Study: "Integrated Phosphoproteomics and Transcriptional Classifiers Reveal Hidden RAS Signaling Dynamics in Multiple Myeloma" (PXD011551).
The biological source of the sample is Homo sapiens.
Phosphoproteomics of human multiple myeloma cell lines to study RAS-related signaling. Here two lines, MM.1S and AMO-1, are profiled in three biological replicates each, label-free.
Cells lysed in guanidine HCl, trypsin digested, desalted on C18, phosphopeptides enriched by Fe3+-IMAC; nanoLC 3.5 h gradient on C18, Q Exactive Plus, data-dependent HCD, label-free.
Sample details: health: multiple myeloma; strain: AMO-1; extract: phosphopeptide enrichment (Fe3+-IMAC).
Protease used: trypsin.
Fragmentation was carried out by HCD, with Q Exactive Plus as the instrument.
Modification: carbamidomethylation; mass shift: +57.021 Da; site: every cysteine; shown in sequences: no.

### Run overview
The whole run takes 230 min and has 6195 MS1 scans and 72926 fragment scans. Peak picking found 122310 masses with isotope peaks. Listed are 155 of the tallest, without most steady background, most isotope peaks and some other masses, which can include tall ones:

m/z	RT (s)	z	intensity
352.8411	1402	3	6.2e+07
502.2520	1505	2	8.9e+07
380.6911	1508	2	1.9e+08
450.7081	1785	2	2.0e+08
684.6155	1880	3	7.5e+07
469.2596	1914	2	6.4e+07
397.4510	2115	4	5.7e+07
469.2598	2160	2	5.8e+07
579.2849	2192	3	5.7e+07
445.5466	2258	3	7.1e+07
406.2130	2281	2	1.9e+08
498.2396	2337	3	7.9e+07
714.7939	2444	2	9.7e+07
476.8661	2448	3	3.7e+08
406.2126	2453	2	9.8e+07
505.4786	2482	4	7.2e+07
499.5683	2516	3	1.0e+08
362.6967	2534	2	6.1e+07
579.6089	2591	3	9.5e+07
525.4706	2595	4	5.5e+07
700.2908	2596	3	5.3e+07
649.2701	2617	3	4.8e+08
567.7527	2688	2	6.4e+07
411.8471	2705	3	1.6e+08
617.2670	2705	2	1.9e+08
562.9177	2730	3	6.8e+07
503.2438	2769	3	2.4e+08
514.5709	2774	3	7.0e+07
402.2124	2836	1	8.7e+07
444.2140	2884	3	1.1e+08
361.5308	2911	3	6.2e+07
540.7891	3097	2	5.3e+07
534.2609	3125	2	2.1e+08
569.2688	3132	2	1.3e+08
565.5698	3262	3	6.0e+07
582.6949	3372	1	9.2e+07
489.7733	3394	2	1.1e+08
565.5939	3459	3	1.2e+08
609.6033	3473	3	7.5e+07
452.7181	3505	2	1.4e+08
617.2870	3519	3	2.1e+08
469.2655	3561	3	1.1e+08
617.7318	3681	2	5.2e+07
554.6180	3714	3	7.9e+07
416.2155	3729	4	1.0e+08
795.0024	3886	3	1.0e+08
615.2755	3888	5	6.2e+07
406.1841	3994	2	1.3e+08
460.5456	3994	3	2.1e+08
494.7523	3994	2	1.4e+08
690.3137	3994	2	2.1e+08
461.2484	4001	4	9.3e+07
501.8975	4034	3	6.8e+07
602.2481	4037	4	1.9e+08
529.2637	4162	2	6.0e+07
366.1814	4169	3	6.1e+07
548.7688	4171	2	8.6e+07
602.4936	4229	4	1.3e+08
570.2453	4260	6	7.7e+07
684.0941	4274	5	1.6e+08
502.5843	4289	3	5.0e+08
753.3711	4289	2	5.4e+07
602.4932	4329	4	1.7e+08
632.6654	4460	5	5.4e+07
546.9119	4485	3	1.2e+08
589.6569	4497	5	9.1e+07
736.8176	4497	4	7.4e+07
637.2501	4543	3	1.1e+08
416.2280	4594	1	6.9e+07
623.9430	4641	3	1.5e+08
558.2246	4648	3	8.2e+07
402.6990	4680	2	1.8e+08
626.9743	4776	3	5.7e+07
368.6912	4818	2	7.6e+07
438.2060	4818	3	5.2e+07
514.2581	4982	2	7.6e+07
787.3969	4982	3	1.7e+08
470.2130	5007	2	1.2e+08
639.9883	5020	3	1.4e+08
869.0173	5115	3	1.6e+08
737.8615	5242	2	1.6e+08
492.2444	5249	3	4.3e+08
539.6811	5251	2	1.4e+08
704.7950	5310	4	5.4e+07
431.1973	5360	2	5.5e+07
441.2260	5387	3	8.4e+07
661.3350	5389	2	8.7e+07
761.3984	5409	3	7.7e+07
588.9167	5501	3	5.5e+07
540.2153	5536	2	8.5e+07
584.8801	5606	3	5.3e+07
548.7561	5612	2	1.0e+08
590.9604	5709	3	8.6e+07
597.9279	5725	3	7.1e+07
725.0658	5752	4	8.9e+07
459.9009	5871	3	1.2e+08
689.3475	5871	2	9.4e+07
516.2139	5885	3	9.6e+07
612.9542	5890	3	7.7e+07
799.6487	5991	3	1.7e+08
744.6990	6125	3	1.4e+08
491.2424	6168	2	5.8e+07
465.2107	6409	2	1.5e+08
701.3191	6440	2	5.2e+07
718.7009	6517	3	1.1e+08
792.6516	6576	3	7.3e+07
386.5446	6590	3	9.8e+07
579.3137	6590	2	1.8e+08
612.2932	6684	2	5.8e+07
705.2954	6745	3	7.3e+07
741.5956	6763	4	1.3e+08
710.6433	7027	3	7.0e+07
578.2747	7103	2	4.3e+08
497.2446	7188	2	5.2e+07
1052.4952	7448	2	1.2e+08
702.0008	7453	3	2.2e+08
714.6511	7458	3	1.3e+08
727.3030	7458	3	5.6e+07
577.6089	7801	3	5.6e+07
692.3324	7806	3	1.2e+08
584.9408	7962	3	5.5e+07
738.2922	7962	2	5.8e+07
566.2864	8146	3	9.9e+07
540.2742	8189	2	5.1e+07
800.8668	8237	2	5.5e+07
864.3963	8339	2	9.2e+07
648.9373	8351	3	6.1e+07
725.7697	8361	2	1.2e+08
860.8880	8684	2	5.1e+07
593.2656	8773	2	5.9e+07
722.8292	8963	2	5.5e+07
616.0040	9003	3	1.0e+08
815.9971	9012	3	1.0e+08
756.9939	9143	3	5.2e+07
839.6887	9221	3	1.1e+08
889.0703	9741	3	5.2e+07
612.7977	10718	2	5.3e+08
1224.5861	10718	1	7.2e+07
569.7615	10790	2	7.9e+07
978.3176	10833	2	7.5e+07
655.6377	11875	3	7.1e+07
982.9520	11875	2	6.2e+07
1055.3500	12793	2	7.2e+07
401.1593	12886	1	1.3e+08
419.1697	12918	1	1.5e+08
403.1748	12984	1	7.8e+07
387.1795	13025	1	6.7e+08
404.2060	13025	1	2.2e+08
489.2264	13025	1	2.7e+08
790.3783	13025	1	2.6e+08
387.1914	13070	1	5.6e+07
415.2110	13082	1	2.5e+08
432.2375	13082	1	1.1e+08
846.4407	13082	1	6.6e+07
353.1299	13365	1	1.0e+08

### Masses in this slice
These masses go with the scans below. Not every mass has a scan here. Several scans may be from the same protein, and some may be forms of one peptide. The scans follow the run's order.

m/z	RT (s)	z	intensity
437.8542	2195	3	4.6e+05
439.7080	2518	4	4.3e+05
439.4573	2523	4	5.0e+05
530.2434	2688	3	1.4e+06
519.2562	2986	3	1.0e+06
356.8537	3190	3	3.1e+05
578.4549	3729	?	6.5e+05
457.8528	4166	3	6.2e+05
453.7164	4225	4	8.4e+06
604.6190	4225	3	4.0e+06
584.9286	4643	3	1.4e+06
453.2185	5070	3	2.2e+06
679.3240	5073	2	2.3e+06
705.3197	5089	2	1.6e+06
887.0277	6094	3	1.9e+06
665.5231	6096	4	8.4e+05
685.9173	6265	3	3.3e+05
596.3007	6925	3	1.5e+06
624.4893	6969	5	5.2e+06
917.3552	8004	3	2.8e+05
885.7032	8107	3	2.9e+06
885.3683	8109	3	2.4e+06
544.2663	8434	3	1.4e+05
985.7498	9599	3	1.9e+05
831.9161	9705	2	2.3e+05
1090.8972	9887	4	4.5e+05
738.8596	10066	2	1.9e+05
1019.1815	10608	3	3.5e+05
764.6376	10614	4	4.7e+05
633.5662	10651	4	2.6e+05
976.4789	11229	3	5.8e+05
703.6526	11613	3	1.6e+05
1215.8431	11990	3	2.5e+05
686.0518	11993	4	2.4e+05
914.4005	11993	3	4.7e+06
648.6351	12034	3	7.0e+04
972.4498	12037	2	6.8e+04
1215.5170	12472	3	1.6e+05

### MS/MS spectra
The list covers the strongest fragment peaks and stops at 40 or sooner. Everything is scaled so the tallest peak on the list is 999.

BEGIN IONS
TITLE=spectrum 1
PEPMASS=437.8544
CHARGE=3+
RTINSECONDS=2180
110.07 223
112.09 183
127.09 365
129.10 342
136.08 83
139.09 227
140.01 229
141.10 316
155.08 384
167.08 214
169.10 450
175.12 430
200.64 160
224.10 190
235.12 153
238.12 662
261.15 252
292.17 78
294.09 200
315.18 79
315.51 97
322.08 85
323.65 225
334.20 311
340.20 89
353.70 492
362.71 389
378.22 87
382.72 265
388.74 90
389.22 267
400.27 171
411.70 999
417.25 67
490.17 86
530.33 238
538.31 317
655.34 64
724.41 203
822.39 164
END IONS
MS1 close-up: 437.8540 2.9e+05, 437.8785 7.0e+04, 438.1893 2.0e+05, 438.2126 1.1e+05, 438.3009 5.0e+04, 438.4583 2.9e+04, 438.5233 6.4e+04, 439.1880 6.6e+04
Explained peaks: y7 2+ (411.70); y1 (175.12); y7-H3PO4 2+ (362.71); b2 (155.08); a2 (127.09); y7-H3PO4 (724.41); a3 (294.09); b3-H3PO4 (224.10); immonium R-NH3 (112.09); y3 (400.27); y7 (822.39); y3 2+ (200.64); b5 (490.17); b3 (322.08)
Leading candidate: GPS[+79.9663]PAPASS[+79.9663]PKR, low or GPS[+79.9663]PAPAS[+79.9663]SPKR, very low

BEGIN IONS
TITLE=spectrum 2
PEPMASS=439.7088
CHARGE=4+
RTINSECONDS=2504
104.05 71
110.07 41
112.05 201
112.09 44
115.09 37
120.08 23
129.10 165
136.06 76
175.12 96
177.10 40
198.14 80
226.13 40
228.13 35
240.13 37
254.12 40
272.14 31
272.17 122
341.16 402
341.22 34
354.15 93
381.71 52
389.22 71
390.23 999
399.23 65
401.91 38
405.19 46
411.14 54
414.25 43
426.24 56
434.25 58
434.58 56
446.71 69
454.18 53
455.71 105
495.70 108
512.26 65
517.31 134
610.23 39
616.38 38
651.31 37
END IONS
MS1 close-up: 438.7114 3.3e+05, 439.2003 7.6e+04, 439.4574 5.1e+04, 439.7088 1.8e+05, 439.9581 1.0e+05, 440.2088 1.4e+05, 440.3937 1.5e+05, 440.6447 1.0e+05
Explained peaks: y1-H2O (129.10); y5 (517.31); b8-H2O 2+ (495.70); b8-H3PO4 2+ (455.71); immonium M (104.05); b7 2+ (454.18); b7-H3PO4 2+ (405.19); immonium R-NH3 (112.09); immonium H (110.07); y6 (616.38); b2-NH3 2+ (120.08)
Leading candidate: VRSHS[+79.9663]METMVGGQKK at M+1, low or VRS[+79.9663]HSMETMVGGQKK at M+1, very low

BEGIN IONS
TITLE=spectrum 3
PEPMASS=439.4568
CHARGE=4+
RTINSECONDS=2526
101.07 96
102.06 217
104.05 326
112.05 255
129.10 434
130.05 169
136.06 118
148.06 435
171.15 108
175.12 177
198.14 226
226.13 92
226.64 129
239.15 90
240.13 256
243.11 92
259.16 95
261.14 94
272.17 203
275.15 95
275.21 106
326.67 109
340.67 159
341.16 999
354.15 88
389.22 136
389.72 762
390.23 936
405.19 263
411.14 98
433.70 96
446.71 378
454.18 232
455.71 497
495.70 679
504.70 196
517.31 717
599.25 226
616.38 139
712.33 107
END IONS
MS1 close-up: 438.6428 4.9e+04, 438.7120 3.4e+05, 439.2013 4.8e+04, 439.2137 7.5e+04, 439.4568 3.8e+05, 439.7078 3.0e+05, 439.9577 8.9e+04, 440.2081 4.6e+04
Explained peaks: y5 (517.31); b8-H2O 2+ (495.70); b8-H3PO4 2+ (455.71); y1-H2O (129.10); immonium M (104.05); b7-H3PO4 2+ (405.19); b7 2+ (454.18); immonium E (102.06); b8 2+ (504.70); b6-H3PO4 2+ (340.67); y6 (616.38); y2 (275.21); immonium Q (101.07); b5-H3PO4 2+ (275.15); y5 2+ (259.16); int(GGQ) (243.11); b2-NH3 (239.15)
Leading candidate: VRSHS[+79.9663]METMVGGQKK, medium or VRS[+79.9663]HSMETMVGGQKK, very low

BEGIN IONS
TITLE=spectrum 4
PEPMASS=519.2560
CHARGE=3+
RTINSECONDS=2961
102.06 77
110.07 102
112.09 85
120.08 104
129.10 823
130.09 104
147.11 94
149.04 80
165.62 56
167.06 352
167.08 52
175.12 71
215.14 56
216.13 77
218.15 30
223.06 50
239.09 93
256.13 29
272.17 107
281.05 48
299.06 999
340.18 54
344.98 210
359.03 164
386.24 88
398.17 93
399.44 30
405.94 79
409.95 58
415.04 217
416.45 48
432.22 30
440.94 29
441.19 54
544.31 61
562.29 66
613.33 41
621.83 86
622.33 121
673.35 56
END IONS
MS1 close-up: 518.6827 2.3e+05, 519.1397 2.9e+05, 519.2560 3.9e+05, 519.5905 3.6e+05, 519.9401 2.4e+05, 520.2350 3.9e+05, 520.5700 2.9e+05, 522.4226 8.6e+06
Explained peaks: y1-H2O (129.10); y12-H3PO4 2+ 13C (622.33); y1-NH3 (130.09); immonium F (120.08); y1 (147.11); y4 (386.24); y12-H3PO4 2+ (621.83); immonium E (102.06); b2 (216.13); y6 (544.31); y7 (673.35); y2 (218.15); b4-H3PO4 (432.22)
Leading candidate: SKFS[+79.9663]PQKEASPAAK, fairly high

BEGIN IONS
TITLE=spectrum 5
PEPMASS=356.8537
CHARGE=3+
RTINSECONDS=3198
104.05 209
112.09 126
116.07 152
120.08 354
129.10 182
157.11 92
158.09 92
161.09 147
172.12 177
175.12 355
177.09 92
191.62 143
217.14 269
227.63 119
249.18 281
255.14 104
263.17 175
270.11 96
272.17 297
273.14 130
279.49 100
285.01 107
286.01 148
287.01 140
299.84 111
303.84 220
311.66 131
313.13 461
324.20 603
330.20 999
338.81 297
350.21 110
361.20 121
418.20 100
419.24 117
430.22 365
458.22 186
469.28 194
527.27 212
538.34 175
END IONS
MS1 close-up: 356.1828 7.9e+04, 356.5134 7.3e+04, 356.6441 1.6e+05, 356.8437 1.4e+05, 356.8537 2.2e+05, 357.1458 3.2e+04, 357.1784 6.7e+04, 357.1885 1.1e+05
Explained peaks: prec-H3PO4 3+ (324.20); y1 (175.12); immonium F (120.08); y2 (272.17); b3-H3PO4 2+ (191.62); immonium R-NH3 (112.09); y3 (419.24); b6-H3PO4 2+ (350.21); y2-NH3 (255.14); y1-NH3 (158.09); b2 2+ (157.11)
Leading candidate: RRS[+79.9663]GLFPR, high

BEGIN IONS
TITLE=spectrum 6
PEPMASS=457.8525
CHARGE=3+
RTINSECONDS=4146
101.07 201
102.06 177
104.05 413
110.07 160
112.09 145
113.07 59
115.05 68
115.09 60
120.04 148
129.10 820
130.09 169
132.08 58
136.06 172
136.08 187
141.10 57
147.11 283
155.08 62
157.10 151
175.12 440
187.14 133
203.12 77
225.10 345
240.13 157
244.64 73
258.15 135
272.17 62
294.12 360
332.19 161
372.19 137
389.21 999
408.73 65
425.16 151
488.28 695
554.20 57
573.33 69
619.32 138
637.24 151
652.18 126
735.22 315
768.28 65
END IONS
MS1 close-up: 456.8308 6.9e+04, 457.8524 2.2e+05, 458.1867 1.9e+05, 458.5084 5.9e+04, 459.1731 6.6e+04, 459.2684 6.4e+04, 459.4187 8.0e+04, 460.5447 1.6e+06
Explained peaks: y4 (389.21); y1-H2O (129.10); y5 (488.28); immonium M (104.05); b3-H3PO4 (294.12); b2 (225.10); b6-H2O (735.22); y1 (147.11); immonium Q (101.07); immonium E (102.06); y1-NH3 (130.09); y3 (332.19); immonium H (110.07); b4-H3PO4 (425.16); int(VG) (157.10); y6 (619.32); y4-NH3 (372.19); y2-NH3 (258.15); b5 (652.18); y5 2+ (244.64); int(GG) (115.05); b5-H3PO4 (554.20)
Leading candidate: SHS[+79.9663]METMVGGQK, fairly high

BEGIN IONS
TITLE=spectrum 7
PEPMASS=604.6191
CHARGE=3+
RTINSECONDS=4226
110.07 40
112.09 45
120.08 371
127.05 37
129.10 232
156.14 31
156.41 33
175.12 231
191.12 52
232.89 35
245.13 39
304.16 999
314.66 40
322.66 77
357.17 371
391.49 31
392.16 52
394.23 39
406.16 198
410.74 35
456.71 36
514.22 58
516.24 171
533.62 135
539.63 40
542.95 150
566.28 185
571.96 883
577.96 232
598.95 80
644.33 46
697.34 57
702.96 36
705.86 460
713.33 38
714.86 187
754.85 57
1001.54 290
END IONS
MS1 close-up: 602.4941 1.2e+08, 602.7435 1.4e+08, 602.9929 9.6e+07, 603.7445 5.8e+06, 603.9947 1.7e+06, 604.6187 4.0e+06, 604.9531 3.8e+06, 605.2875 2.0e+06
Explained peaks: y2 (304.16); prec-H3PO4 3+ (571.96); b12-H3PO4 2+ (705.86); immonium F (120.08); b6-H3PO4 2+ (357.17); y8 (1001.54); y1 (175.12); b6 2+ (406.16); y4 (516.24); prec-NH3 3+ (598.95); b5 2+ (322.66); b11 2+ (697.34); b12 2+ (754.85); y5 (644.33); immonium R-NH3 (112.09); int(PF) (245.13); b6-H3PO4 (713.33)
Leading candidate: DRESRS[+79.9663]PFLKPDER, high

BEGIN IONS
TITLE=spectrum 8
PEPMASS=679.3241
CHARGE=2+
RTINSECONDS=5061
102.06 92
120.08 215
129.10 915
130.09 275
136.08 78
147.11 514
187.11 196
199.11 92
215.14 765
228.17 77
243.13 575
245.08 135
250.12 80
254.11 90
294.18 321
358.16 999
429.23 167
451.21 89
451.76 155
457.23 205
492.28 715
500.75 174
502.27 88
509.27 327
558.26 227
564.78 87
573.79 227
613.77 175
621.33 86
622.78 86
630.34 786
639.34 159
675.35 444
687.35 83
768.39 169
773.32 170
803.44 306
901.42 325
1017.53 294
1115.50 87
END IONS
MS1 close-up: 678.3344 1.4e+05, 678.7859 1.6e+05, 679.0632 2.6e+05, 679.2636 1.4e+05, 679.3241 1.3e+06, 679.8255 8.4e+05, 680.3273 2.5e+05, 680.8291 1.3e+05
Explained peaks: b3 (358.16); y1-H2O (129.10); prec-H3PO4 2+ (630.34); a2 (215.14); y4 (492.28); b2 (243.13); y1 (147.11); y6-H3PO4 (675.35); y9-H3PO4 2+ (509.27); y7 (901.42); y2 (294.18); y7-H3PO4 (803.44); y9-H3PO4 (1017.53); y1-NH3 (130.09); y10-H3PO4 2+ (573.79); y9 2+ (558.26); immonium F (120.08); b4 (457.23); y10-H2O 2+ (613.77); y8 2+ (500.75); y6 (773.32); b7-H3PO4 (768.39); a4 (429.23); y8-H3PO4 2+ (451.76); int(ED) (245.08); immonium E (102.06); int(PT) (199.11); y7 2+ (451.21); y10 2+ (622.78); int(VK) (228.17)
Leading candidate: LEDVKNS[+79.9663]PTFK, high

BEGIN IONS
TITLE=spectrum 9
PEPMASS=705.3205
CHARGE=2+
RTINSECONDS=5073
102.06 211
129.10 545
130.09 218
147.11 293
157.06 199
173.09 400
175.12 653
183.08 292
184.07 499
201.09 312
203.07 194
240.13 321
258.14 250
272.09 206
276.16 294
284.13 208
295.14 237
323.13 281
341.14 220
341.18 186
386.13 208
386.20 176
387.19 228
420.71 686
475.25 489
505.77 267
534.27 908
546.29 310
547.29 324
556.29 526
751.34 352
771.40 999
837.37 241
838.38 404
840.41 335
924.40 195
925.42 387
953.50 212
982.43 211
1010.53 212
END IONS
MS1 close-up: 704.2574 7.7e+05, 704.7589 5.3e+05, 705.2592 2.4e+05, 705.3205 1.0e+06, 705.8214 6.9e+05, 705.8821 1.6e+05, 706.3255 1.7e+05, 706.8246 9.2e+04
Explained peaks: y7 (771.40); y8-H3PO4 2+ (420.71); y1-H2O (129.10); y11-H3PO4 2+ (556.29); y4 (475.25); a2 (173.09); y8-H3PO4 (840.41); b2 (201.09); y5 (546.29); y2 (276.16); y1 (147.11); b2-H2O (183.08); y10-H3PO4 2+ (505.77); y2-H2O (258.14); y3-NH3 (387.19); b4-H2O (341.14); y1-NH3 (130.09); y9-H3PO4 (953.50); y10-H3PO4 (1010.53); a1 (102.06); b3-H2O (284.13); y7 2+ (386.20)
Leading candidate: EATGLS[+79.9663]PQAAQEK, high

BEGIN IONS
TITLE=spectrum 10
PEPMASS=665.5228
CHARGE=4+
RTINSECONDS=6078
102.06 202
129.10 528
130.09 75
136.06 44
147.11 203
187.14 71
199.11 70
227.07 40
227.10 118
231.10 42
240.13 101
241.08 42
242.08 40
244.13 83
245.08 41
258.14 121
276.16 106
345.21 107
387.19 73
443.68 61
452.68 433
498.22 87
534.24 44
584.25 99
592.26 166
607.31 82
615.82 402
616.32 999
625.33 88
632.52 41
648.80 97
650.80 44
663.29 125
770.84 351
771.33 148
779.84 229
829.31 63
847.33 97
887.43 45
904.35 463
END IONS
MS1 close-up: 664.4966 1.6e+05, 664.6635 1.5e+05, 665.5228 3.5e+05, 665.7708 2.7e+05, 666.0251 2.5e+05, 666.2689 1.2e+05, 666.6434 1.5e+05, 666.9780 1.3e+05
Explained peaks: y1-H2O (129.10); y8-H3PO4 (904.35); y8-H3PO4 2+ (452.68); b13-H2O 2+ (770.84); b13 2+ (779.84); y1 (147.11); a1 (102.06); b10-H2O 2+ (592.26); b13-NH3 2+ (771.33); y5 (663.29); y2-H2O (258.14); int(PE) (227.10); y2 (276.16); int(PEIED) (584.25); b7 (847.33); b11-H2O 2+ (648.80); b4-H2O (498.22); int(DK) (244.13); y1-NH3 (130.09); b3 (387.19); int(PE-CO) (199.11); y4 (534.24); a2 (231.10); b2-H2O (241.08); int(ED) (245.08); int(ED-H2O) (227.07)
Leading candidate: EEKESEDKPEIEDVGS[+79.9663]DEEEEK, fairly high

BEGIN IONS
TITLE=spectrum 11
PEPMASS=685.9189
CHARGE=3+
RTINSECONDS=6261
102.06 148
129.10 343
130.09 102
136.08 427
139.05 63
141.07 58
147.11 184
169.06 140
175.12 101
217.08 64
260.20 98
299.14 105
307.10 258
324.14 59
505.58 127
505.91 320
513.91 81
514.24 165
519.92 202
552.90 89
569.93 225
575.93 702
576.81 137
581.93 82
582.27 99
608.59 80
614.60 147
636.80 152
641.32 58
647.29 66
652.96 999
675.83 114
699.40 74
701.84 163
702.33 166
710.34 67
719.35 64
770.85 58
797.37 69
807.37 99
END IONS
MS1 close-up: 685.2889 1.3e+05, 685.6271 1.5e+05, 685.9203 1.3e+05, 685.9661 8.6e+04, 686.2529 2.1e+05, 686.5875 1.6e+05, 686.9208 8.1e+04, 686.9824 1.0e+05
Explained peaks: immonium Y (136.08); y1-H2O (129.10); y1 (147.11); a1 (102.06); b2-H2O (169.06); y10 2+ (576.81); y12-H3PO4 2+ (675.83); y1-NH3 (130.09); y2 (260.20); y13-H3PO4 2+ (719.35); y11 2+ (641.32)
Leading candidate: EGS[+79.9663]S[+79.9663]SS[+79.9663]EGRGDTDKYLK, low or EGS[+79.9663]S[+79.9663]S[+79.9663]SEGRGDTDKYLK, very low or EGS[+79.9663]SS[+79.9663]S[+79.9663]EGRGDTDKYLK, very low or EGSS[+79.9663]S[+79.9663]S[+79.9663]EGRGDTDKYLK, very low

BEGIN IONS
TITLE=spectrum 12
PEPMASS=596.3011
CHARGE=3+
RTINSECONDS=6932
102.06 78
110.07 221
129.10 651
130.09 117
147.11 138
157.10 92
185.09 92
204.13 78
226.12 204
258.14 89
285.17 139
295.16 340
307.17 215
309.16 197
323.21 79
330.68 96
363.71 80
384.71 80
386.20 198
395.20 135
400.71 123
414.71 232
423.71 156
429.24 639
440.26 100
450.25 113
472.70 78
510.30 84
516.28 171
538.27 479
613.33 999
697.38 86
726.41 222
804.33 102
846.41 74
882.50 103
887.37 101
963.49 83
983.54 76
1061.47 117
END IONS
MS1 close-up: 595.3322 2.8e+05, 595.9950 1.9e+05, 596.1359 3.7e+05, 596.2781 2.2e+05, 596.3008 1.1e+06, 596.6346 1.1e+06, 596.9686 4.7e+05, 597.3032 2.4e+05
Explained peaks: y6 (613.33); y1-H2O (129.10); y4 (429.24); b6-H3PO4 (538.27); y7 (726.41); y6 2+ (307.17); int(PQ) (226.12); y5 (516.28); b3 (285.17); y1 (147.11); b11 (1061.47); y1-NH3 (130.09); y9 (882.50); b8 (804.33); b9-H2O (887.37); int(GV) (157.10); int(PS) (185.09); int(TGV) (258.14); b11-H3PO4 (963.49); y7 2+ (363.71); b10-H2O 2+ (472.70); y2 (204.13); y10 (983.54)
Leading candidate: RGAPSS[+79.9663]PATGVLPSPQGK, medium or RGAPS[+79.9663]SPATGVLPSPQGK, very low

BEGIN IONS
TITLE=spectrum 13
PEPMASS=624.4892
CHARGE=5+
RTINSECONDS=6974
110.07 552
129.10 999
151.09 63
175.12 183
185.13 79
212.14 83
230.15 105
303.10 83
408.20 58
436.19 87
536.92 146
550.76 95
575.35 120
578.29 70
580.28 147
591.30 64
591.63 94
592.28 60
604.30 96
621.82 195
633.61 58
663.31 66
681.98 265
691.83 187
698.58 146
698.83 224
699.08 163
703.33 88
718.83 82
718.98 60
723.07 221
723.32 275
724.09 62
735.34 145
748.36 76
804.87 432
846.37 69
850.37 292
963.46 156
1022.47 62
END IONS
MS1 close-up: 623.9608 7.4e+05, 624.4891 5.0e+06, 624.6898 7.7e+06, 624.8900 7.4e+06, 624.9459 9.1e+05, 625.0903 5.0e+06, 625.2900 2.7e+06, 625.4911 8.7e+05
Explained peaks: immonium H (110.07); y15 2+ (804.87); y7 (850.37); y20 3+ (681.98); y13 2+ (691.83); y1 (175.12); y8 (963.46); y15 3+ (536.92); y6 (735.34); b2 (230.15); y5 (604.30); y9 2+ (550.76); int(PGSGH) (436.19); b2-H2O (212.14); y12 2+ (663.31); y20 2+ (1022.47)
Leading candidate: KTPEGRAS[+79.9663]PAPGSGHPEGPGAHLDMNSLDR, medium

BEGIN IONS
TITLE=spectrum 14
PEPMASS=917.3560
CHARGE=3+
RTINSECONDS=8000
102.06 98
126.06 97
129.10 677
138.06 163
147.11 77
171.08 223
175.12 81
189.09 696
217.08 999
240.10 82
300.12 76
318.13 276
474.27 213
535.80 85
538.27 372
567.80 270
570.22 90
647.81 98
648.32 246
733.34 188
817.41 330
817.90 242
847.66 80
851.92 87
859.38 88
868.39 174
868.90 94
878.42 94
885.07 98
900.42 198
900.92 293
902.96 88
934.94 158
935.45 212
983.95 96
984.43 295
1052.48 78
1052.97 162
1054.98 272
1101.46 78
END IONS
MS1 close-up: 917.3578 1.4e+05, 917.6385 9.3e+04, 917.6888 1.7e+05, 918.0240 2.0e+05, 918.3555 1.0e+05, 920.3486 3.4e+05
Explained peaks: b2 (217.08); a2 (189.09); y1-H2O (129.10); y4 (538.27); y13 2+ (817.41); y14 2+ (900.92); b3 (318.13); y9 2+ (567.80); y4-CH4SO (474.27); immonium E (102.06); y10 2+ (647.81); y16-H3PO4 2+ (983.95); y14-H3PO4 2+ (851.92); y9-CH4SO 2+ (535.80); y1 (147.11); b3-H2O (300.12)
Leading candidate: SETSS[+79.9663]NPS[+79.9663]S[+79.9663]PEICPNKEKPFM[+15.9949]K, low or SETS[+79.9663]SNPS[+79.9663]S[+79.9663]PEICPNKEKPFM[+15.9949]K, very low

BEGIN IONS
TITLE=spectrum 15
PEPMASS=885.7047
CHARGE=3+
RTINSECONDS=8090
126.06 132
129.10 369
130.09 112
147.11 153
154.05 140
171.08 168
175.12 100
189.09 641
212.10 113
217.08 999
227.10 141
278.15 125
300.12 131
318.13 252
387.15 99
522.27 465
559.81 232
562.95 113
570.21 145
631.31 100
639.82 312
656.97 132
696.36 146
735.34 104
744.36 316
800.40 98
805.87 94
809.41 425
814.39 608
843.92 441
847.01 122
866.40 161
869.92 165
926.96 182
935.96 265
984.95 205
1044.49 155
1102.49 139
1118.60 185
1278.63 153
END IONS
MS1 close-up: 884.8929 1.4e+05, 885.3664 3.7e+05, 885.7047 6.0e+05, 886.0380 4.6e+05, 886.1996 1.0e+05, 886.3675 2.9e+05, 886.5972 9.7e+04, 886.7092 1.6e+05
Explained peaks: b2 (217.08); a2 (189.09); y4 (522.27); y14-H3PO4 2+ (843.92); y13 2+ (809.41); y1-H2O (129.10); y10 2+ (639.82); y16-H3PO4 2+ (935.96); b3 (318.13); y9 2+ (559.81); y16 2+ (984.95); y9 (1118.60); y1 (147.11); y10 (1278.63); y11 2+ (696.36); int(PE) (227.10); b3-H2O (300.12); y2 (278.15); int(NP) (212.10); y1-NH3 (130.09); y10-NH3 2+ (631.31); b4-H2O (387.15); y13-H2O 2+ (800.40)
Leading candidate: SETSS[+79.9663]NPSS[+79.9663]PEICPNKEKPFMK at M+1, low or SETS[+79.9663]SNPSS[+79.9663]PEICPNKEKPFMK at M+1, low

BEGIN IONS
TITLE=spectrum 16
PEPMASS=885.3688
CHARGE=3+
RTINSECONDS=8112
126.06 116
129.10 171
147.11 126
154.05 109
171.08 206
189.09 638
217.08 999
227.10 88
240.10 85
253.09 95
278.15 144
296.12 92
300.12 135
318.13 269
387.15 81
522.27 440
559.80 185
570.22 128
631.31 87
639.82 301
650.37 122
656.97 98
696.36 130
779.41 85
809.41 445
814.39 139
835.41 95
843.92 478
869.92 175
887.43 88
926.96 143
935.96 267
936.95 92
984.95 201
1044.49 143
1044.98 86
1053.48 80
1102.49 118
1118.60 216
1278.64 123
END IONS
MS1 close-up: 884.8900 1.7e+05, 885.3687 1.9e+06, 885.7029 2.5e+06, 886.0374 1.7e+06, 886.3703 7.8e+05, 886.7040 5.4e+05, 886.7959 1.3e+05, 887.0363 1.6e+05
Explained peaks: b2 (217.08); a2 (189.09); y14-H3PO4 2+ (843.92); y13 2+ (809.41); y4 (522.27); y10 2+ (639.82); b3 (318.13); y16-H3PO4 2+ (935.96); y9 (1118.60); y16 2+ (984.95); y9 2+ (559.80); y1-H2O (129.10); y2 (278.15); b3-H2O (300.12); y11 2+ (696.36); y1 (147.11); y10 (1278.64); y5 (650.37); y15-H3PO4 2+ (887.43); int(PE) (227.10); y10-NH3 2+ (631.31); y6 (779.41); b4-H2O (387.15)
Leading candidate: SETSS[+79.9663]NPSS[+79.9663]PEICPNKEKPFMK, low or SETS[+79.9663]SNPSS[+79.9663]PEICPNKEKPFMK, low

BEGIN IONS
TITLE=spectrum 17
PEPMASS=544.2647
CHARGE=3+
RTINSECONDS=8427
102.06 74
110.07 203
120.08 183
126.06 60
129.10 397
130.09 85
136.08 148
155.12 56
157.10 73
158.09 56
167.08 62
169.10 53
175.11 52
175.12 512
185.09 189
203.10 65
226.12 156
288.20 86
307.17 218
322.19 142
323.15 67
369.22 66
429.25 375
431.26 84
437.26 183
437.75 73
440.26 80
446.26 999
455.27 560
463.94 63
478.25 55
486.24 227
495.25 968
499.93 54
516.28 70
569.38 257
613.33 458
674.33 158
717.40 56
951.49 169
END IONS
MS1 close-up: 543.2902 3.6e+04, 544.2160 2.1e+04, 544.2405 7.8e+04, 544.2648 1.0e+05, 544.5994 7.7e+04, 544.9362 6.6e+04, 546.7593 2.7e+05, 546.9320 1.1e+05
Explained peaks: y6 (613.33); y1-H2O (129.10); y4 (429.25); y6 2+ (307.17); b3 (226.12); y1-NH3 (130.09); y5 (516.28)
Leading candidate: GAPSS[+79.9663]PATGVLPSPQGK, low or GAPSSPAT[+79.9663]GVLPSPQGK, very low or GAPS[+79.9663]SPATGVLPSPQGK, very low

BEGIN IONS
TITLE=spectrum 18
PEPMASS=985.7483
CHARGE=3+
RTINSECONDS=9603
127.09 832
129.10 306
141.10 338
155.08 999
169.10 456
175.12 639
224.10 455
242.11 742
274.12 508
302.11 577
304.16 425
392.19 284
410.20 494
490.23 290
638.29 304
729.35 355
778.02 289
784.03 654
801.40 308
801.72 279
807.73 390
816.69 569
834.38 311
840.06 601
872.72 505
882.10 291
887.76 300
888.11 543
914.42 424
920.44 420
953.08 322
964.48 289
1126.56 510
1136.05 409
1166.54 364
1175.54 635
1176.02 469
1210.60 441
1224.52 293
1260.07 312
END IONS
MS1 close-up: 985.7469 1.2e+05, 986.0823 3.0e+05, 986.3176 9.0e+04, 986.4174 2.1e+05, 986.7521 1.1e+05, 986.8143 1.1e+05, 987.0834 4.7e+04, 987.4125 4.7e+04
Explained peaks: b2 (155.08); a2 (127.09); b3 (242.11); y1 (175.12); b5 (410.20); b3-H2O (224.10); y2 (304.16); y7-H3PO4 (729.35); prec-H3PO4 3+ (953.08); y4 (490.23); b5-H2O (392.19)
Leading candidate: GPSPAPASSPKREVLY[+79.9663]DS[+79.9663]EGLS[+79.9663]GEER, low or GPSPAPASS[+79.9663]PKREVLYDS[+79.9663]EGLS[+79.9663]GEER, very low or GPSPAPASS[+79.9663]PKREVLY[+79.9663]DSEGLS[+79.9663]GEER, very low

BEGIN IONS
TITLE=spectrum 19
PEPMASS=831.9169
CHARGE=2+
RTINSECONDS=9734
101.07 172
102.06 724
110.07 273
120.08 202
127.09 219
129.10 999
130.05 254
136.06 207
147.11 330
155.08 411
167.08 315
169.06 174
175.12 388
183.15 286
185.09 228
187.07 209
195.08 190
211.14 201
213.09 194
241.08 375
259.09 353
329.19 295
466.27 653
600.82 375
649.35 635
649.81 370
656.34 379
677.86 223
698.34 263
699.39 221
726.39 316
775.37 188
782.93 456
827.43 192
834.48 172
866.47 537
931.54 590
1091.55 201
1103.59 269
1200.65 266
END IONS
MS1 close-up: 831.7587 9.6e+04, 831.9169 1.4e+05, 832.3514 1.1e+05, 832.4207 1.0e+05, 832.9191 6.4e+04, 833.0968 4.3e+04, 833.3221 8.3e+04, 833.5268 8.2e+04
Explained peaks: immonium E (102.06); y13-H3PO4 2+ (649.35); y8 (866.47); prec-H3PO4 2+ (782.93); int(PG) (155.08); y1 (175.12); y6 (656.34); y12-H3PO4 2+ (600.82); y12 2+ (649.81); y15-H3PO4 2+ (726.39); y3 (329.19); a2 (183.15); y11-H3PO4 (1103.59); y12-H3PO4 (1200.65); y13 2+ (698.34); y14-H3PO4 2+ (677.86); b8-H3PO4 (699.39); int(PG-CO) (127.09); int(EG) (187.07); b2 (211.14); y15 2+ (775.37); int(EG-H2O) (169.06)
Leading candidate: LPGPPPAS[+79.9663]PIPTEGPR, high

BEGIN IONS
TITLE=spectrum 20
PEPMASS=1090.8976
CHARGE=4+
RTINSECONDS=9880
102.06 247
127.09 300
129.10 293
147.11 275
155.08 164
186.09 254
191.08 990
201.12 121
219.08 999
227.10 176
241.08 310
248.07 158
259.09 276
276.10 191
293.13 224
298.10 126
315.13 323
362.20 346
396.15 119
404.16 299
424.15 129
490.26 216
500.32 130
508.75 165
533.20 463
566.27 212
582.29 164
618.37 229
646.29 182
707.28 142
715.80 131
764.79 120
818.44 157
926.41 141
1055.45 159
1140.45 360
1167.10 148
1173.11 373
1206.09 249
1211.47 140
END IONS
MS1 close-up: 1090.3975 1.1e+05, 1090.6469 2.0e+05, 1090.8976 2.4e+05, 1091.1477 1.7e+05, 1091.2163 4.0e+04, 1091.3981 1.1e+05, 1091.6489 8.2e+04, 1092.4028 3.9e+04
Explained peaks: none made
Leading candidate: unidentified

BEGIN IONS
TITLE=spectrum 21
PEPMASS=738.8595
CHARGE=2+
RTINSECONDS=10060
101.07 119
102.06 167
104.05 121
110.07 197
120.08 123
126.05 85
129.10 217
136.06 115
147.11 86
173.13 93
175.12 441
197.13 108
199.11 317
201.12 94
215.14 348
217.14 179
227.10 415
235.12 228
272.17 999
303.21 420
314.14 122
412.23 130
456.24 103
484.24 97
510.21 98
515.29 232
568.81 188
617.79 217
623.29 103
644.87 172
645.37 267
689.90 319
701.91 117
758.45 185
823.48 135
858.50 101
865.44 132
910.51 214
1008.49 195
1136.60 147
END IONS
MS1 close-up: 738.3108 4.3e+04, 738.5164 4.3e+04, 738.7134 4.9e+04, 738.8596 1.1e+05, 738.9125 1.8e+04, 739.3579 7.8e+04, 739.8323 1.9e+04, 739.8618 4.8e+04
Explained peaks: y2 (272.17); y1 (175.12); int(PE) (227.10); a2 (215.14); int(PE-CO) (199.11); y11 2+ (617.79); y9-H3PO4 (910.51); y9 (1008.49); y11-H3PO4 2+ (568.81); a1 (102.06); y11-H3PO4 (1136.60); y8-H3PO4 (823.48); y4-H3PO4 (412.23); int(PES) (314.14); immonium Q (101.07); y5 (623.29); y4 (510.21); int(PESGI) (484.24)
Leading candidate: ELPESGIQLGT[+79.9663]PR, high

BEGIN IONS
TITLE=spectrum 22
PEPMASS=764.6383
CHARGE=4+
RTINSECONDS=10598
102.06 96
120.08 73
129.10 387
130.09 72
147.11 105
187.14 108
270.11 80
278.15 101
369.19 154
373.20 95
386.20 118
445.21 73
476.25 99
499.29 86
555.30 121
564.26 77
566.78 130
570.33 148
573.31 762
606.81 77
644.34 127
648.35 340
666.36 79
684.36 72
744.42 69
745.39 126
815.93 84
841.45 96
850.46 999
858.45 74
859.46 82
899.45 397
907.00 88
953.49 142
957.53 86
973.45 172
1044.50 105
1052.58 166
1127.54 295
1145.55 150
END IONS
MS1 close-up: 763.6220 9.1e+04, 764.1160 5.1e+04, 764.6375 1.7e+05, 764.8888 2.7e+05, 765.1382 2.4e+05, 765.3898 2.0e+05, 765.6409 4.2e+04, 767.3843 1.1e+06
Explained peaks: y16-H3PO4 2+ (850.46); y5 (573.31); y16 2+ (899.45); y1-H2O (129.10); b11-H2O (1127.54); b9 (973.45); y10 (1052.58); int(PDR) (369.19); b11 (1145.55); b5 (570.33); b18-H3PO4 2+ (953.49); y6 (644.34); y7 (745.39); b3 (386.20); b10 (1044.50); y1 (147.11); y2 (278.15); y4 (476.25); y8-NH3 (841.45); immonium E (102.06); y7 2+ (373.20); y17-H3PO4 2+ (907.00); y18-H3PO4 2+ (957.53); b4 (499.29); b6-H2O (666.36); b2-H2O 2+ (120.08); y1-NH3 (130.09); y14-H3PO4 2+ (744.42)
Leading candidate: KQELANSSDATLPDRPLS[+79.9663]PPLTAPPTMK, high

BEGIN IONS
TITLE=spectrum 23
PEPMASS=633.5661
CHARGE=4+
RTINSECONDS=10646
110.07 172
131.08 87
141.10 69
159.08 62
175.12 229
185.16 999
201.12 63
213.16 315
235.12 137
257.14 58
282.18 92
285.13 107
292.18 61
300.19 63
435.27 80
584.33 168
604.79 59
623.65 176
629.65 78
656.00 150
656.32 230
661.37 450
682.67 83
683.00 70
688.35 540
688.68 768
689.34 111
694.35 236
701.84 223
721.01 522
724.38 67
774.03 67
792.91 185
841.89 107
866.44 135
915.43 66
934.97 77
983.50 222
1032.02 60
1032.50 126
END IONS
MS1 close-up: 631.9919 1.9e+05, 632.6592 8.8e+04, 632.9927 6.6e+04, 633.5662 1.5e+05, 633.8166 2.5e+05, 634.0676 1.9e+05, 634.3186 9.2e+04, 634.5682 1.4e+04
Explained peaks: a2 (185.16); y17 3+ (721.01); y5 (661.37); b2 (213.16); y1 (175.12); b13-NH3 2+ (701.84); y16-H3PO4 2+ (983.50); y13-H3PO4 2+ (792.91); immonium H (110.07); int(PH) (235.12); y14-H3PO4 2+ (866.44); int(HF) (285.13); y13 2+ (841.89); b3-H2O (282.18); int(SA-CO) (131.08); y3 (435.27); y15-H3PO4 2+ (934.97); y12-H3PO4 2+ (724.38); y14 2+ (915.43); b3 (300.19); int(LS) (201.12); int(SA) (159.08); y17-H3PO4 2+ (1032.02); int(HF-CO) (257.14)
Leading candidate: VLSAPPHFHFGQTNRT[+79.9663]PEFLR, medium or VLSAPPHFHFGQT[+79.9663]NRTPEFLR, very low

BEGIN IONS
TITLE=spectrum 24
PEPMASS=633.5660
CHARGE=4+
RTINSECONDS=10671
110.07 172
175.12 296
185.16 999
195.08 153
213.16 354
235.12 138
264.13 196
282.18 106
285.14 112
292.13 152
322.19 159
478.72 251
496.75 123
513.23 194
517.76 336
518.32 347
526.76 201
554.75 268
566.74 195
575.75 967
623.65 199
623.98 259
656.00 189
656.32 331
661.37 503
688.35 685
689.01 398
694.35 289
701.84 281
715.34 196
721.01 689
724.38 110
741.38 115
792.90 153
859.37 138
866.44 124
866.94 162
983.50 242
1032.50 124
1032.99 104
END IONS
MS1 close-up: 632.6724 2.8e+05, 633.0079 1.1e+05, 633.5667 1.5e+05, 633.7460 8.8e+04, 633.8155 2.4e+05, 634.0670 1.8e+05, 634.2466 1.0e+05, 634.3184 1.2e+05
Explained peaks: a2 (185.16); y17 3+ (721.01); y5 (661.37); b2 (213.16); y1 (175.12); b13-NH3 2+ (701.84); y16-H3PO4 2+ (983.50); immonium H (110.07); y14-H3PO4 2+ 13C (866.94); y13-H3PO4 2+ (792.90); int(PH) (235.12); y14-H3PO4 2+ (866.44); int(HF) (285.14); y12-H3PO4 2+ (724.38); b3-H2O (282.18)
Leading candidate: VLSAPPHFHFGQTNRT[+79.9663]PEFLR, medium or VLSAPPHFHFGQT[+79.9663]NRTPEFLR, very low

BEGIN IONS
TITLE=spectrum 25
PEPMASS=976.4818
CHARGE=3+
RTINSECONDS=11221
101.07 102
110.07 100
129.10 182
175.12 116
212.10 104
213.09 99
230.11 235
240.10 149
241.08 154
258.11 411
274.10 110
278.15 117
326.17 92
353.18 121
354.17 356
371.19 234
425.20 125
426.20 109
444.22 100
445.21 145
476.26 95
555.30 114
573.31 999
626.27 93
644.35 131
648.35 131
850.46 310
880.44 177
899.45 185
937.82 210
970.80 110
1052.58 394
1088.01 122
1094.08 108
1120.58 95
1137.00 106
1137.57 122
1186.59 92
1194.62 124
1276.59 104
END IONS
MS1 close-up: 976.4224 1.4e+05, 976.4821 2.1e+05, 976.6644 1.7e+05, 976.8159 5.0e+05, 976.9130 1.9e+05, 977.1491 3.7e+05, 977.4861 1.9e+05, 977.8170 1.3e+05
Compared with scan 22, this peptide measures about 128.10 Da lighter. The peaks in common include scan 22's y2, y4, y5, y6, y10 and y16 2+. Moved by the same mass: that scan's b3 to 258.11 (b2 here), b4 to 371.19 (b3 here).
Explained peaks: y5 (573.31); b2 (258.11); y10 (1052.58); b3-NH3 (354.17); y16-H3PO4 2+ (850.46); a2 (230.11); b3 (371.19); y16 2+ (899.45); y1-H2O (129.10); b2-NH3 (241.08); b2-H2O (240.10); y6 (644.35); b4-NH3 (425.20); y23-H3PO4 2+ (1194.62); b3-H2O (353.18); y2 (278.15); y5-H2O (555.30); int(SDA) (274.10); prec-NH3 3+ (970.80); y21-H3PO4 2+ (1094.08); a1 (101.07); int(PD) (213.09); y4 (476.26); b6-NH3 (626.27); y22 2+ (1186.59); int(LPD) (326.17)
Leading candidate: QELANSSDATLPDRPLS[+79.9663]PPLTAPPTMK, fairly high

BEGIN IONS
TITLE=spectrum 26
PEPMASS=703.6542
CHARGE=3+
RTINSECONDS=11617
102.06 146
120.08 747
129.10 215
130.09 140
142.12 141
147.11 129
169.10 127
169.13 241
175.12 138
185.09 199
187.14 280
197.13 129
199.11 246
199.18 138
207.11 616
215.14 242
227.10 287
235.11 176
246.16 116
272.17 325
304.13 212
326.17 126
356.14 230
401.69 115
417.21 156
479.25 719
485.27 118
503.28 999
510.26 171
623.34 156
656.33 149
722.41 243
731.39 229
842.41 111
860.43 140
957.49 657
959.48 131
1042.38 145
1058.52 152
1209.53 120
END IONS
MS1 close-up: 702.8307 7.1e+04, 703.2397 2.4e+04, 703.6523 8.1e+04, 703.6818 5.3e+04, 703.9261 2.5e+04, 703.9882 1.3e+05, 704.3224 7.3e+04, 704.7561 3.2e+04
Explained peaks: y5 (503.28); immonium F (120.08); y9 2+ (479.25); y9 (957.49); a2 (207.11); int(PE) (227.10); int(TP) (199.11); int(VP-CO) (169.13); int(PEE) (356.14); y7 (731.39); y1-H2O (129.10); b3-H3PO4 (304.13); b2 (235.11); b4-H3PO4 (417.21); immonium E (102.06); y8 (860.43); y1-NH3 (130.09); y1 (147.11); int(VP) (197.13); int(EVP) (326.17); y5-H2O (485.27)
Leading candidate: SFS[+79.9663]LSSNFTTPEEVPTGTK, low or SFSLSS[+79.9663]NFTTPEEVPTGTK, very low or SFSLS[+79.9663]SNFTTPEEVPTGTK, very low

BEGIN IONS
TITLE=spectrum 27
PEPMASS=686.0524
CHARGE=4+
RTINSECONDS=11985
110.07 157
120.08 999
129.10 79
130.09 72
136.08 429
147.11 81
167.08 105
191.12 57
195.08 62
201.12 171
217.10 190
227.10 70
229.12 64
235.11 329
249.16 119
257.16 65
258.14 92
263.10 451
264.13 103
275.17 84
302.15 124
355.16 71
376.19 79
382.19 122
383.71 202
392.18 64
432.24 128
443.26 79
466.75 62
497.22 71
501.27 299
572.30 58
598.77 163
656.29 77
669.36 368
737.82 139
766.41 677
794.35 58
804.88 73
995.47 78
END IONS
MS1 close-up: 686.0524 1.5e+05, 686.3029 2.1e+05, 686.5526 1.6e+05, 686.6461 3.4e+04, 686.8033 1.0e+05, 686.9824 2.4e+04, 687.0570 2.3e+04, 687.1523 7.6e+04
Explained peaks: immonium F (120.08); y7 (766.41); b2 (263.10); immonium Y (136.08); y6 (669.36); a2 (235.11); y4 (501.27); y7 2+ (383.71); int(DI-CO) (201.12); immonium H (110.07); y8 2+ (432.24); int(PFH) (382.19); y2-NH3 (258.14); y2 (275.17); y1 (147.11); y1-H2O (129.10); b3 (376.19); y18-H3PO4 2+ (995.47); y15-H3PO4 2+ (804.88); y1-NH3 (130.09); int(PEQ) (355.16); int(DPFH) (497.22); int(PE) (227.10); y2-H2O (257.16); int(DIY) (392.18); int(DI) (229.12); y9-H3PO4 2+ (466.75); y5 (572.30)
Leading candidate: FDIYDPFHPTDEAYS[+79.9663]PPPAPEQK, fairly high

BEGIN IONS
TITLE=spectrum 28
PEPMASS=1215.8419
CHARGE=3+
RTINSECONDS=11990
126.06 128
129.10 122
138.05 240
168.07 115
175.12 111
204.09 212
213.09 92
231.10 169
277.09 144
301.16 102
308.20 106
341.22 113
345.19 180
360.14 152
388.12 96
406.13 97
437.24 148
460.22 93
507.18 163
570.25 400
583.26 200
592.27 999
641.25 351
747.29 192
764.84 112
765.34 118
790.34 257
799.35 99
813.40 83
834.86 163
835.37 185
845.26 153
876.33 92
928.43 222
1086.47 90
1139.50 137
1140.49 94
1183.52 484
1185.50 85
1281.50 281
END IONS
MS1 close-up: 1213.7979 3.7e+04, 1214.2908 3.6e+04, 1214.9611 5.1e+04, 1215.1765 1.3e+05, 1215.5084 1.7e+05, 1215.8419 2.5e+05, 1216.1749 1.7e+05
Explained peaks: y11-H3PO4 2+ (592.27); y11-H3PO4 (1183.52); y11 2+ (641.25); y11 (1281.50); b9 (928.43); y7-H3PO4 (747.29); y3-H3PO4 (345.19); int(TE) (231.10); int(TEEM[+15.9949]) (507.18); y7 (845.26); int(TEE) (360.14); int(PPLE) (437.24); int(EM[+15.9949]) (277.09); b4 (341.22); y1 (175.12); int(PPL) (308.20); int(EEM[+15.9949]) (406.13); int(EEM[+15.9949]-H2O) (388.12); y4-H3PO4 (460.22); y8-H3PO4 (876.33); int(DP) (213.09); y10-H3PO4 (1086.47); b8 (813.40)
Leading candidate: LGLGIDEDDPTADDTSAAVTEEM[+15.9949]PPLEGDDDTS[+79.9663]R at M+2, low or LGLGIDEDDPTADDTSAAVTEEM[+15.9949]PPLEGDDDT[+79.9663]SR at M+2, very low

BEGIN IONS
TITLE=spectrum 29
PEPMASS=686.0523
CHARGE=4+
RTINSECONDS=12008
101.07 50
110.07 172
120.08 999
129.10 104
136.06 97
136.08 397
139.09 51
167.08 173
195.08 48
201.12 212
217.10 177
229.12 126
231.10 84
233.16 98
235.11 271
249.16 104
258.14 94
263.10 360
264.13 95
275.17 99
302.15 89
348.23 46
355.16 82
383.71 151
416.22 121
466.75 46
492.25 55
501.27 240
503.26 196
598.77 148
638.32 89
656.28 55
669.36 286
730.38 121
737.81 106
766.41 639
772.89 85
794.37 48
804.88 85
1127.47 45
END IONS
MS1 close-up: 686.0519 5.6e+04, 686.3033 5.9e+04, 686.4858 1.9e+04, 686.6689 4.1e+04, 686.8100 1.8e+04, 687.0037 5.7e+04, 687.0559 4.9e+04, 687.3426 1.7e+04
The same precursor as scan 27 and at about the same time. The peaks in common include that scan's b2, y2, y4, y6, y7 and y7 2+.
Explained peaks: immonium F (120.08); y7 (766.41); immonium Y (136.08); b2 (263.10); y6 (669.36); a2 (235.11); y4 (501.27); int(DI-CO) (201.12); immonium H (110.07); y7 2+ (383.71); int(DI) (229.12); y1-H2O (129.10); y2 (275.17); y2-NH3 (258.14); y15-H3PO4 2+ (804.88); int(PEQ) (355.16); int(PPAPE) (492.25); immonium Q (101.07); y9-H3PO4 2+ (466.75)
Leading candidate: FDIYDPFHPTDEAYS[+79.9663]PPPAPEQK, fairly high

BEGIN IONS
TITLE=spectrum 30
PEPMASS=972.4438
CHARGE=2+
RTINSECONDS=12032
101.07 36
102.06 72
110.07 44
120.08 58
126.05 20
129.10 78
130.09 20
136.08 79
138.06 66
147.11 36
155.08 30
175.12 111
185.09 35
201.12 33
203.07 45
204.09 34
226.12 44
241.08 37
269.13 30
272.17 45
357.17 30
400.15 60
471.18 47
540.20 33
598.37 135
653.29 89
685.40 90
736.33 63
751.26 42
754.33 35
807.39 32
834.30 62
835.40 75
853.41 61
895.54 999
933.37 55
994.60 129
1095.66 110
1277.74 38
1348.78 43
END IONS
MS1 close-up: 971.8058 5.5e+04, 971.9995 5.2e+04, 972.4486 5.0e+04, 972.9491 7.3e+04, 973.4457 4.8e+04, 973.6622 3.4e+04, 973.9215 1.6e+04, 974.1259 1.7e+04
Explained peaks: y8 (895.54); y5 (598.37); y9 (994.60); y1 (175.12); y10 (1095.66); y6 (685.40); b4-H3PO4 (400.15); b5-H3PO4 (471.18); b2 (203.07); int(PQ) (226.12); b7-H3PO4 (751.26); immonium Q (101.07); int(SP) (185.09); int(TV) (201.12)
Leading candidate: SDS[+79.9663]QAS[+79.9663]LTVPLSPQVVR, fairly high or S[+79.9663]DSQAS[+79.9663]LTVPLSPQVVR, very low

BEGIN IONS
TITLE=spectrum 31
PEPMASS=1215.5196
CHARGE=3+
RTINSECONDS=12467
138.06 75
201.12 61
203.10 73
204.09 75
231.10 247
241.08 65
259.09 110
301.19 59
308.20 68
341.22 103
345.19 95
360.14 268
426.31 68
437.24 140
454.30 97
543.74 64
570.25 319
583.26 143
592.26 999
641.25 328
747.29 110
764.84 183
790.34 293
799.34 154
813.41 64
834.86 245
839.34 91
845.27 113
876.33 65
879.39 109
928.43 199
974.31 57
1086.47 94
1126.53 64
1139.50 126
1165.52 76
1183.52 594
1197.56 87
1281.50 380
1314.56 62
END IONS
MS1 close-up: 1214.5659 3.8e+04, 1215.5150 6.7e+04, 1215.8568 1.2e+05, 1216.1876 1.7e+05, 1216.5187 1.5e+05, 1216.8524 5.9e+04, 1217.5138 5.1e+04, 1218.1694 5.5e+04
Explained peaks: y11-H3PO4 2+ (592.26); y11-H3PO4 (1183.52); y11 (1281.50); y11 2+ (641.25); int(TEE) (360.14); int(TE) (231.10); b9 (928.43); int(PPLE) (437.24); y7 (845.27); y7-H3PO4 (747.29); int(EE) (259.09); b4 (341.22); b5 (454.30); y3-H3PO4 (345.19); y10-H3PO4 (1086.47); b12 (1197.56); int(TE-CO) (203.10); int(PPL) (308.20); a5 (426.31); int(EE-H2O) (241.08); y8-H3PO4 (876.33); y10-H3PO4 2+ (543.74); b11 (1126.53); b8 (813.41); int(VT) (201.12); y8 (974.31)
Leading candidate: LGLGIDEDDPTADDTSAAVTEEM[+15.9949]PPLEGDDDTS[+79.9663]R at M+1, low or LGLGIDEDDPTADDTSAAVTEEM[+15.9949]PPLEGDDDT[+79.9663]SR at M+1, very low

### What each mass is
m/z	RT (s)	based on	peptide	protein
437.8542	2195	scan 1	GPS[+79.9663]PAPASS[+79.9663]PKR (site uncertain)	SCAF1
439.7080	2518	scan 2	VRSHS[+79.9663]METMVGGQKK at M+1 (site uncertain)	RAP1GAP2
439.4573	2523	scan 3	VRSHS[+79.9663]METMVGGQKK (site uncertain)	RAP1GAP2
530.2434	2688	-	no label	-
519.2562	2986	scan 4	SKFS[+79.9663]PQKEASPAAK	RAD18
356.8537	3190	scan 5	RRS[+79.9663]GLFPR	RAP1GAP2
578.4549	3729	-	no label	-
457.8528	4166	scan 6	SHS[+79.9663]METMVGGQK	RAP1GAP2
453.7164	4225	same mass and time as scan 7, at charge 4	DRESRS[+79.9663]PFLKPDER	SCAF1
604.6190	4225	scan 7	DRESRS[+79.9663]PFLKPDER	SCAF1
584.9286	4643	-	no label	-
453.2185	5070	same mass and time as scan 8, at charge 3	LEDVKNS[+79.9663]PTFK	TPD52
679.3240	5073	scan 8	LEDVKNS[+79.9663]PTFK	TPD52
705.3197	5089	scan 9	EATGLS[+79.9663]PQAAQEK	ZKSCAN1
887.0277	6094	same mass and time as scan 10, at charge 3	EEKESEDKPEIEDVGS[+79.9663]DEEEEK	HSP90AA1
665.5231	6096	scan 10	EEKESEDKPEIEDVGS[+79.9663]DEEEEK	HSP90AA1
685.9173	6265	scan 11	EGS[+79.9663]S[+79.9663]SS[+79.9663]EGRGDTDKYLK (site uncertain)	SCAF1
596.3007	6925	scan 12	RGAPSS[+79.9663]PATGVLPSPQGK (site uncertain)	NUP188
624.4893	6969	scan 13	KTPEGRAS[+79.9663]PAPGSGHPEGPGAHLDMNSLDR (uncertain)	TOMM70, if the peptide is right
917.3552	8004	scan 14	SETSS[+79.9663]NPS[+79.9663]S[+79.9663]PEICPNKEKPFM[+15.9949]K (only a guess)	RAP1GAP2, if the peptide is right
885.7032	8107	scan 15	SETSS[+79.9663]NPSS[+79.9663]PEICPNKEKPFMK at M+1 (site uncertain)	RAP1GAP2
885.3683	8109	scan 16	SETSS[+79.9663]NPSS[+79.9663]PEICPNKEKPFMK (site uncertain)	RAP1GAP2
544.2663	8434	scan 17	GAPSS[+79.9663]PATGVLPSPQGK (site uncertain)	NUP188
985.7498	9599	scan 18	GPSPAPASSPKREVLY[+79.9663]DS[+79.9663]EGLS[+79.9663]GEER (only a guess)	SCAF1, if the peptide is right
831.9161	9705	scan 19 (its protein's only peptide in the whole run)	LPGPPPAS[+79.9663]PIPTEGPR	PCNX3 (rests on one peptide)
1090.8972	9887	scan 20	no label	-
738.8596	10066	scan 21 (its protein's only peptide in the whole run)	ELPESGIQLGT[+79.9663]PR	EIF2B4 (rests on one peptide)
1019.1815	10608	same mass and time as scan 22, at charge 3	KQELANSSDATLPDRPLS[+79.9663]PPLTAPPTMK	RAP1GAP2
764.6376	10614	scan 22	KQELANSSDATLPDRPLS[+79.9663]PPLTAPPTMK	RAP1GAP2
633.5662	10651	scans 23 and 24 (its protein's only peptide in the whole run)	VLSAPPHFHFGQTNRT[+79.9663]PEFLR (site uncertain)	EEF1G (rests on one peptide)
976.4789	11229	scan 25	QELANSSDATLPDRPLS[+79.9663]PPLTAPPTMK	RAP1GAP2
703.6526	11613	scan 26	SFS[+79.9663]LSSNFTTPEEVPTGTK (site uncertain)	ZKSCAN1
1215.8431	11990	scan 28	LGLGIDEDDPTADDTSAAVTEEM[+15.9949]PPLEGDDDTS[+79.9663]R at M+2 (site uncertain)	HSP90AA1
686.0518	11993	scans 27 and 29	FDIYDPFHPTDEAYS[+79.9663]PPPAPEQK	SCAF1
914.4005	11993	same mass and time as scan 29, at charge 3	FDIYDPFHPTDEAYS[+79.9663]PPPAPEQK	SCAF1
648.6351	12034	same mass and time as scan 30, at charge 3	SDS[+79.9663]QAS[+79.9663]LTVPLSPQVVR (site uncertain)	SMCR8
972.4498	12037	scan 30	SDS[+79.9663]QAS[+79.9663]LTVPLSPQVVR (site uncertain)	SMCR8
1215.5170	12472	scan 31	LGLGIDEDDPTADDTSAAVTEEM[+15.9949]PPLEGDDDTS[+79.9663]R at M+1 (site uncertain)	HSP90AA1

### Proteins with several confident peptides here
- Scans 1, 7, 11, 27 and 29: 4 peptides of Splicing factor, arginine/serine-rich 19 (SCAF1, Q9H7N4). These scans cover residues 225-247, 717-728, 869-882 and 1193-1209 of its 1312 residues. Scan 18 may belong here too.
- Scans 2, 3, 5, 6, 15, 16, 22 and 25: 6 peptides of Rap1 GTPase-activating protein 2 (RAP1GAP2, Q684P5). These scans cover residues 28-55, 503-517, 562-569 and 605-626 of its 730 residues. Scan 14 may belong here too.
- Scans 9 and 26: 2 peptides of Zinc finger protein with KRAB and SCAN domains 1 (ZKSCAN1, P17029). These scans cover residues 8-20 and 357-375 of its 563 residues.
- Scans 10, 28 and 31: 2 peptides of Heat shock protein HSP 90-alpha (HSP90AA1, P07900). These scans cover residues 248-269 and 694-727 of its 732 residues.
- Scans 12 and 17: 2 peptides of Nucleoporin NUP188 (NUP188, Q5SRE5). These scans cover residues 1704-1721 of its 1749 residues.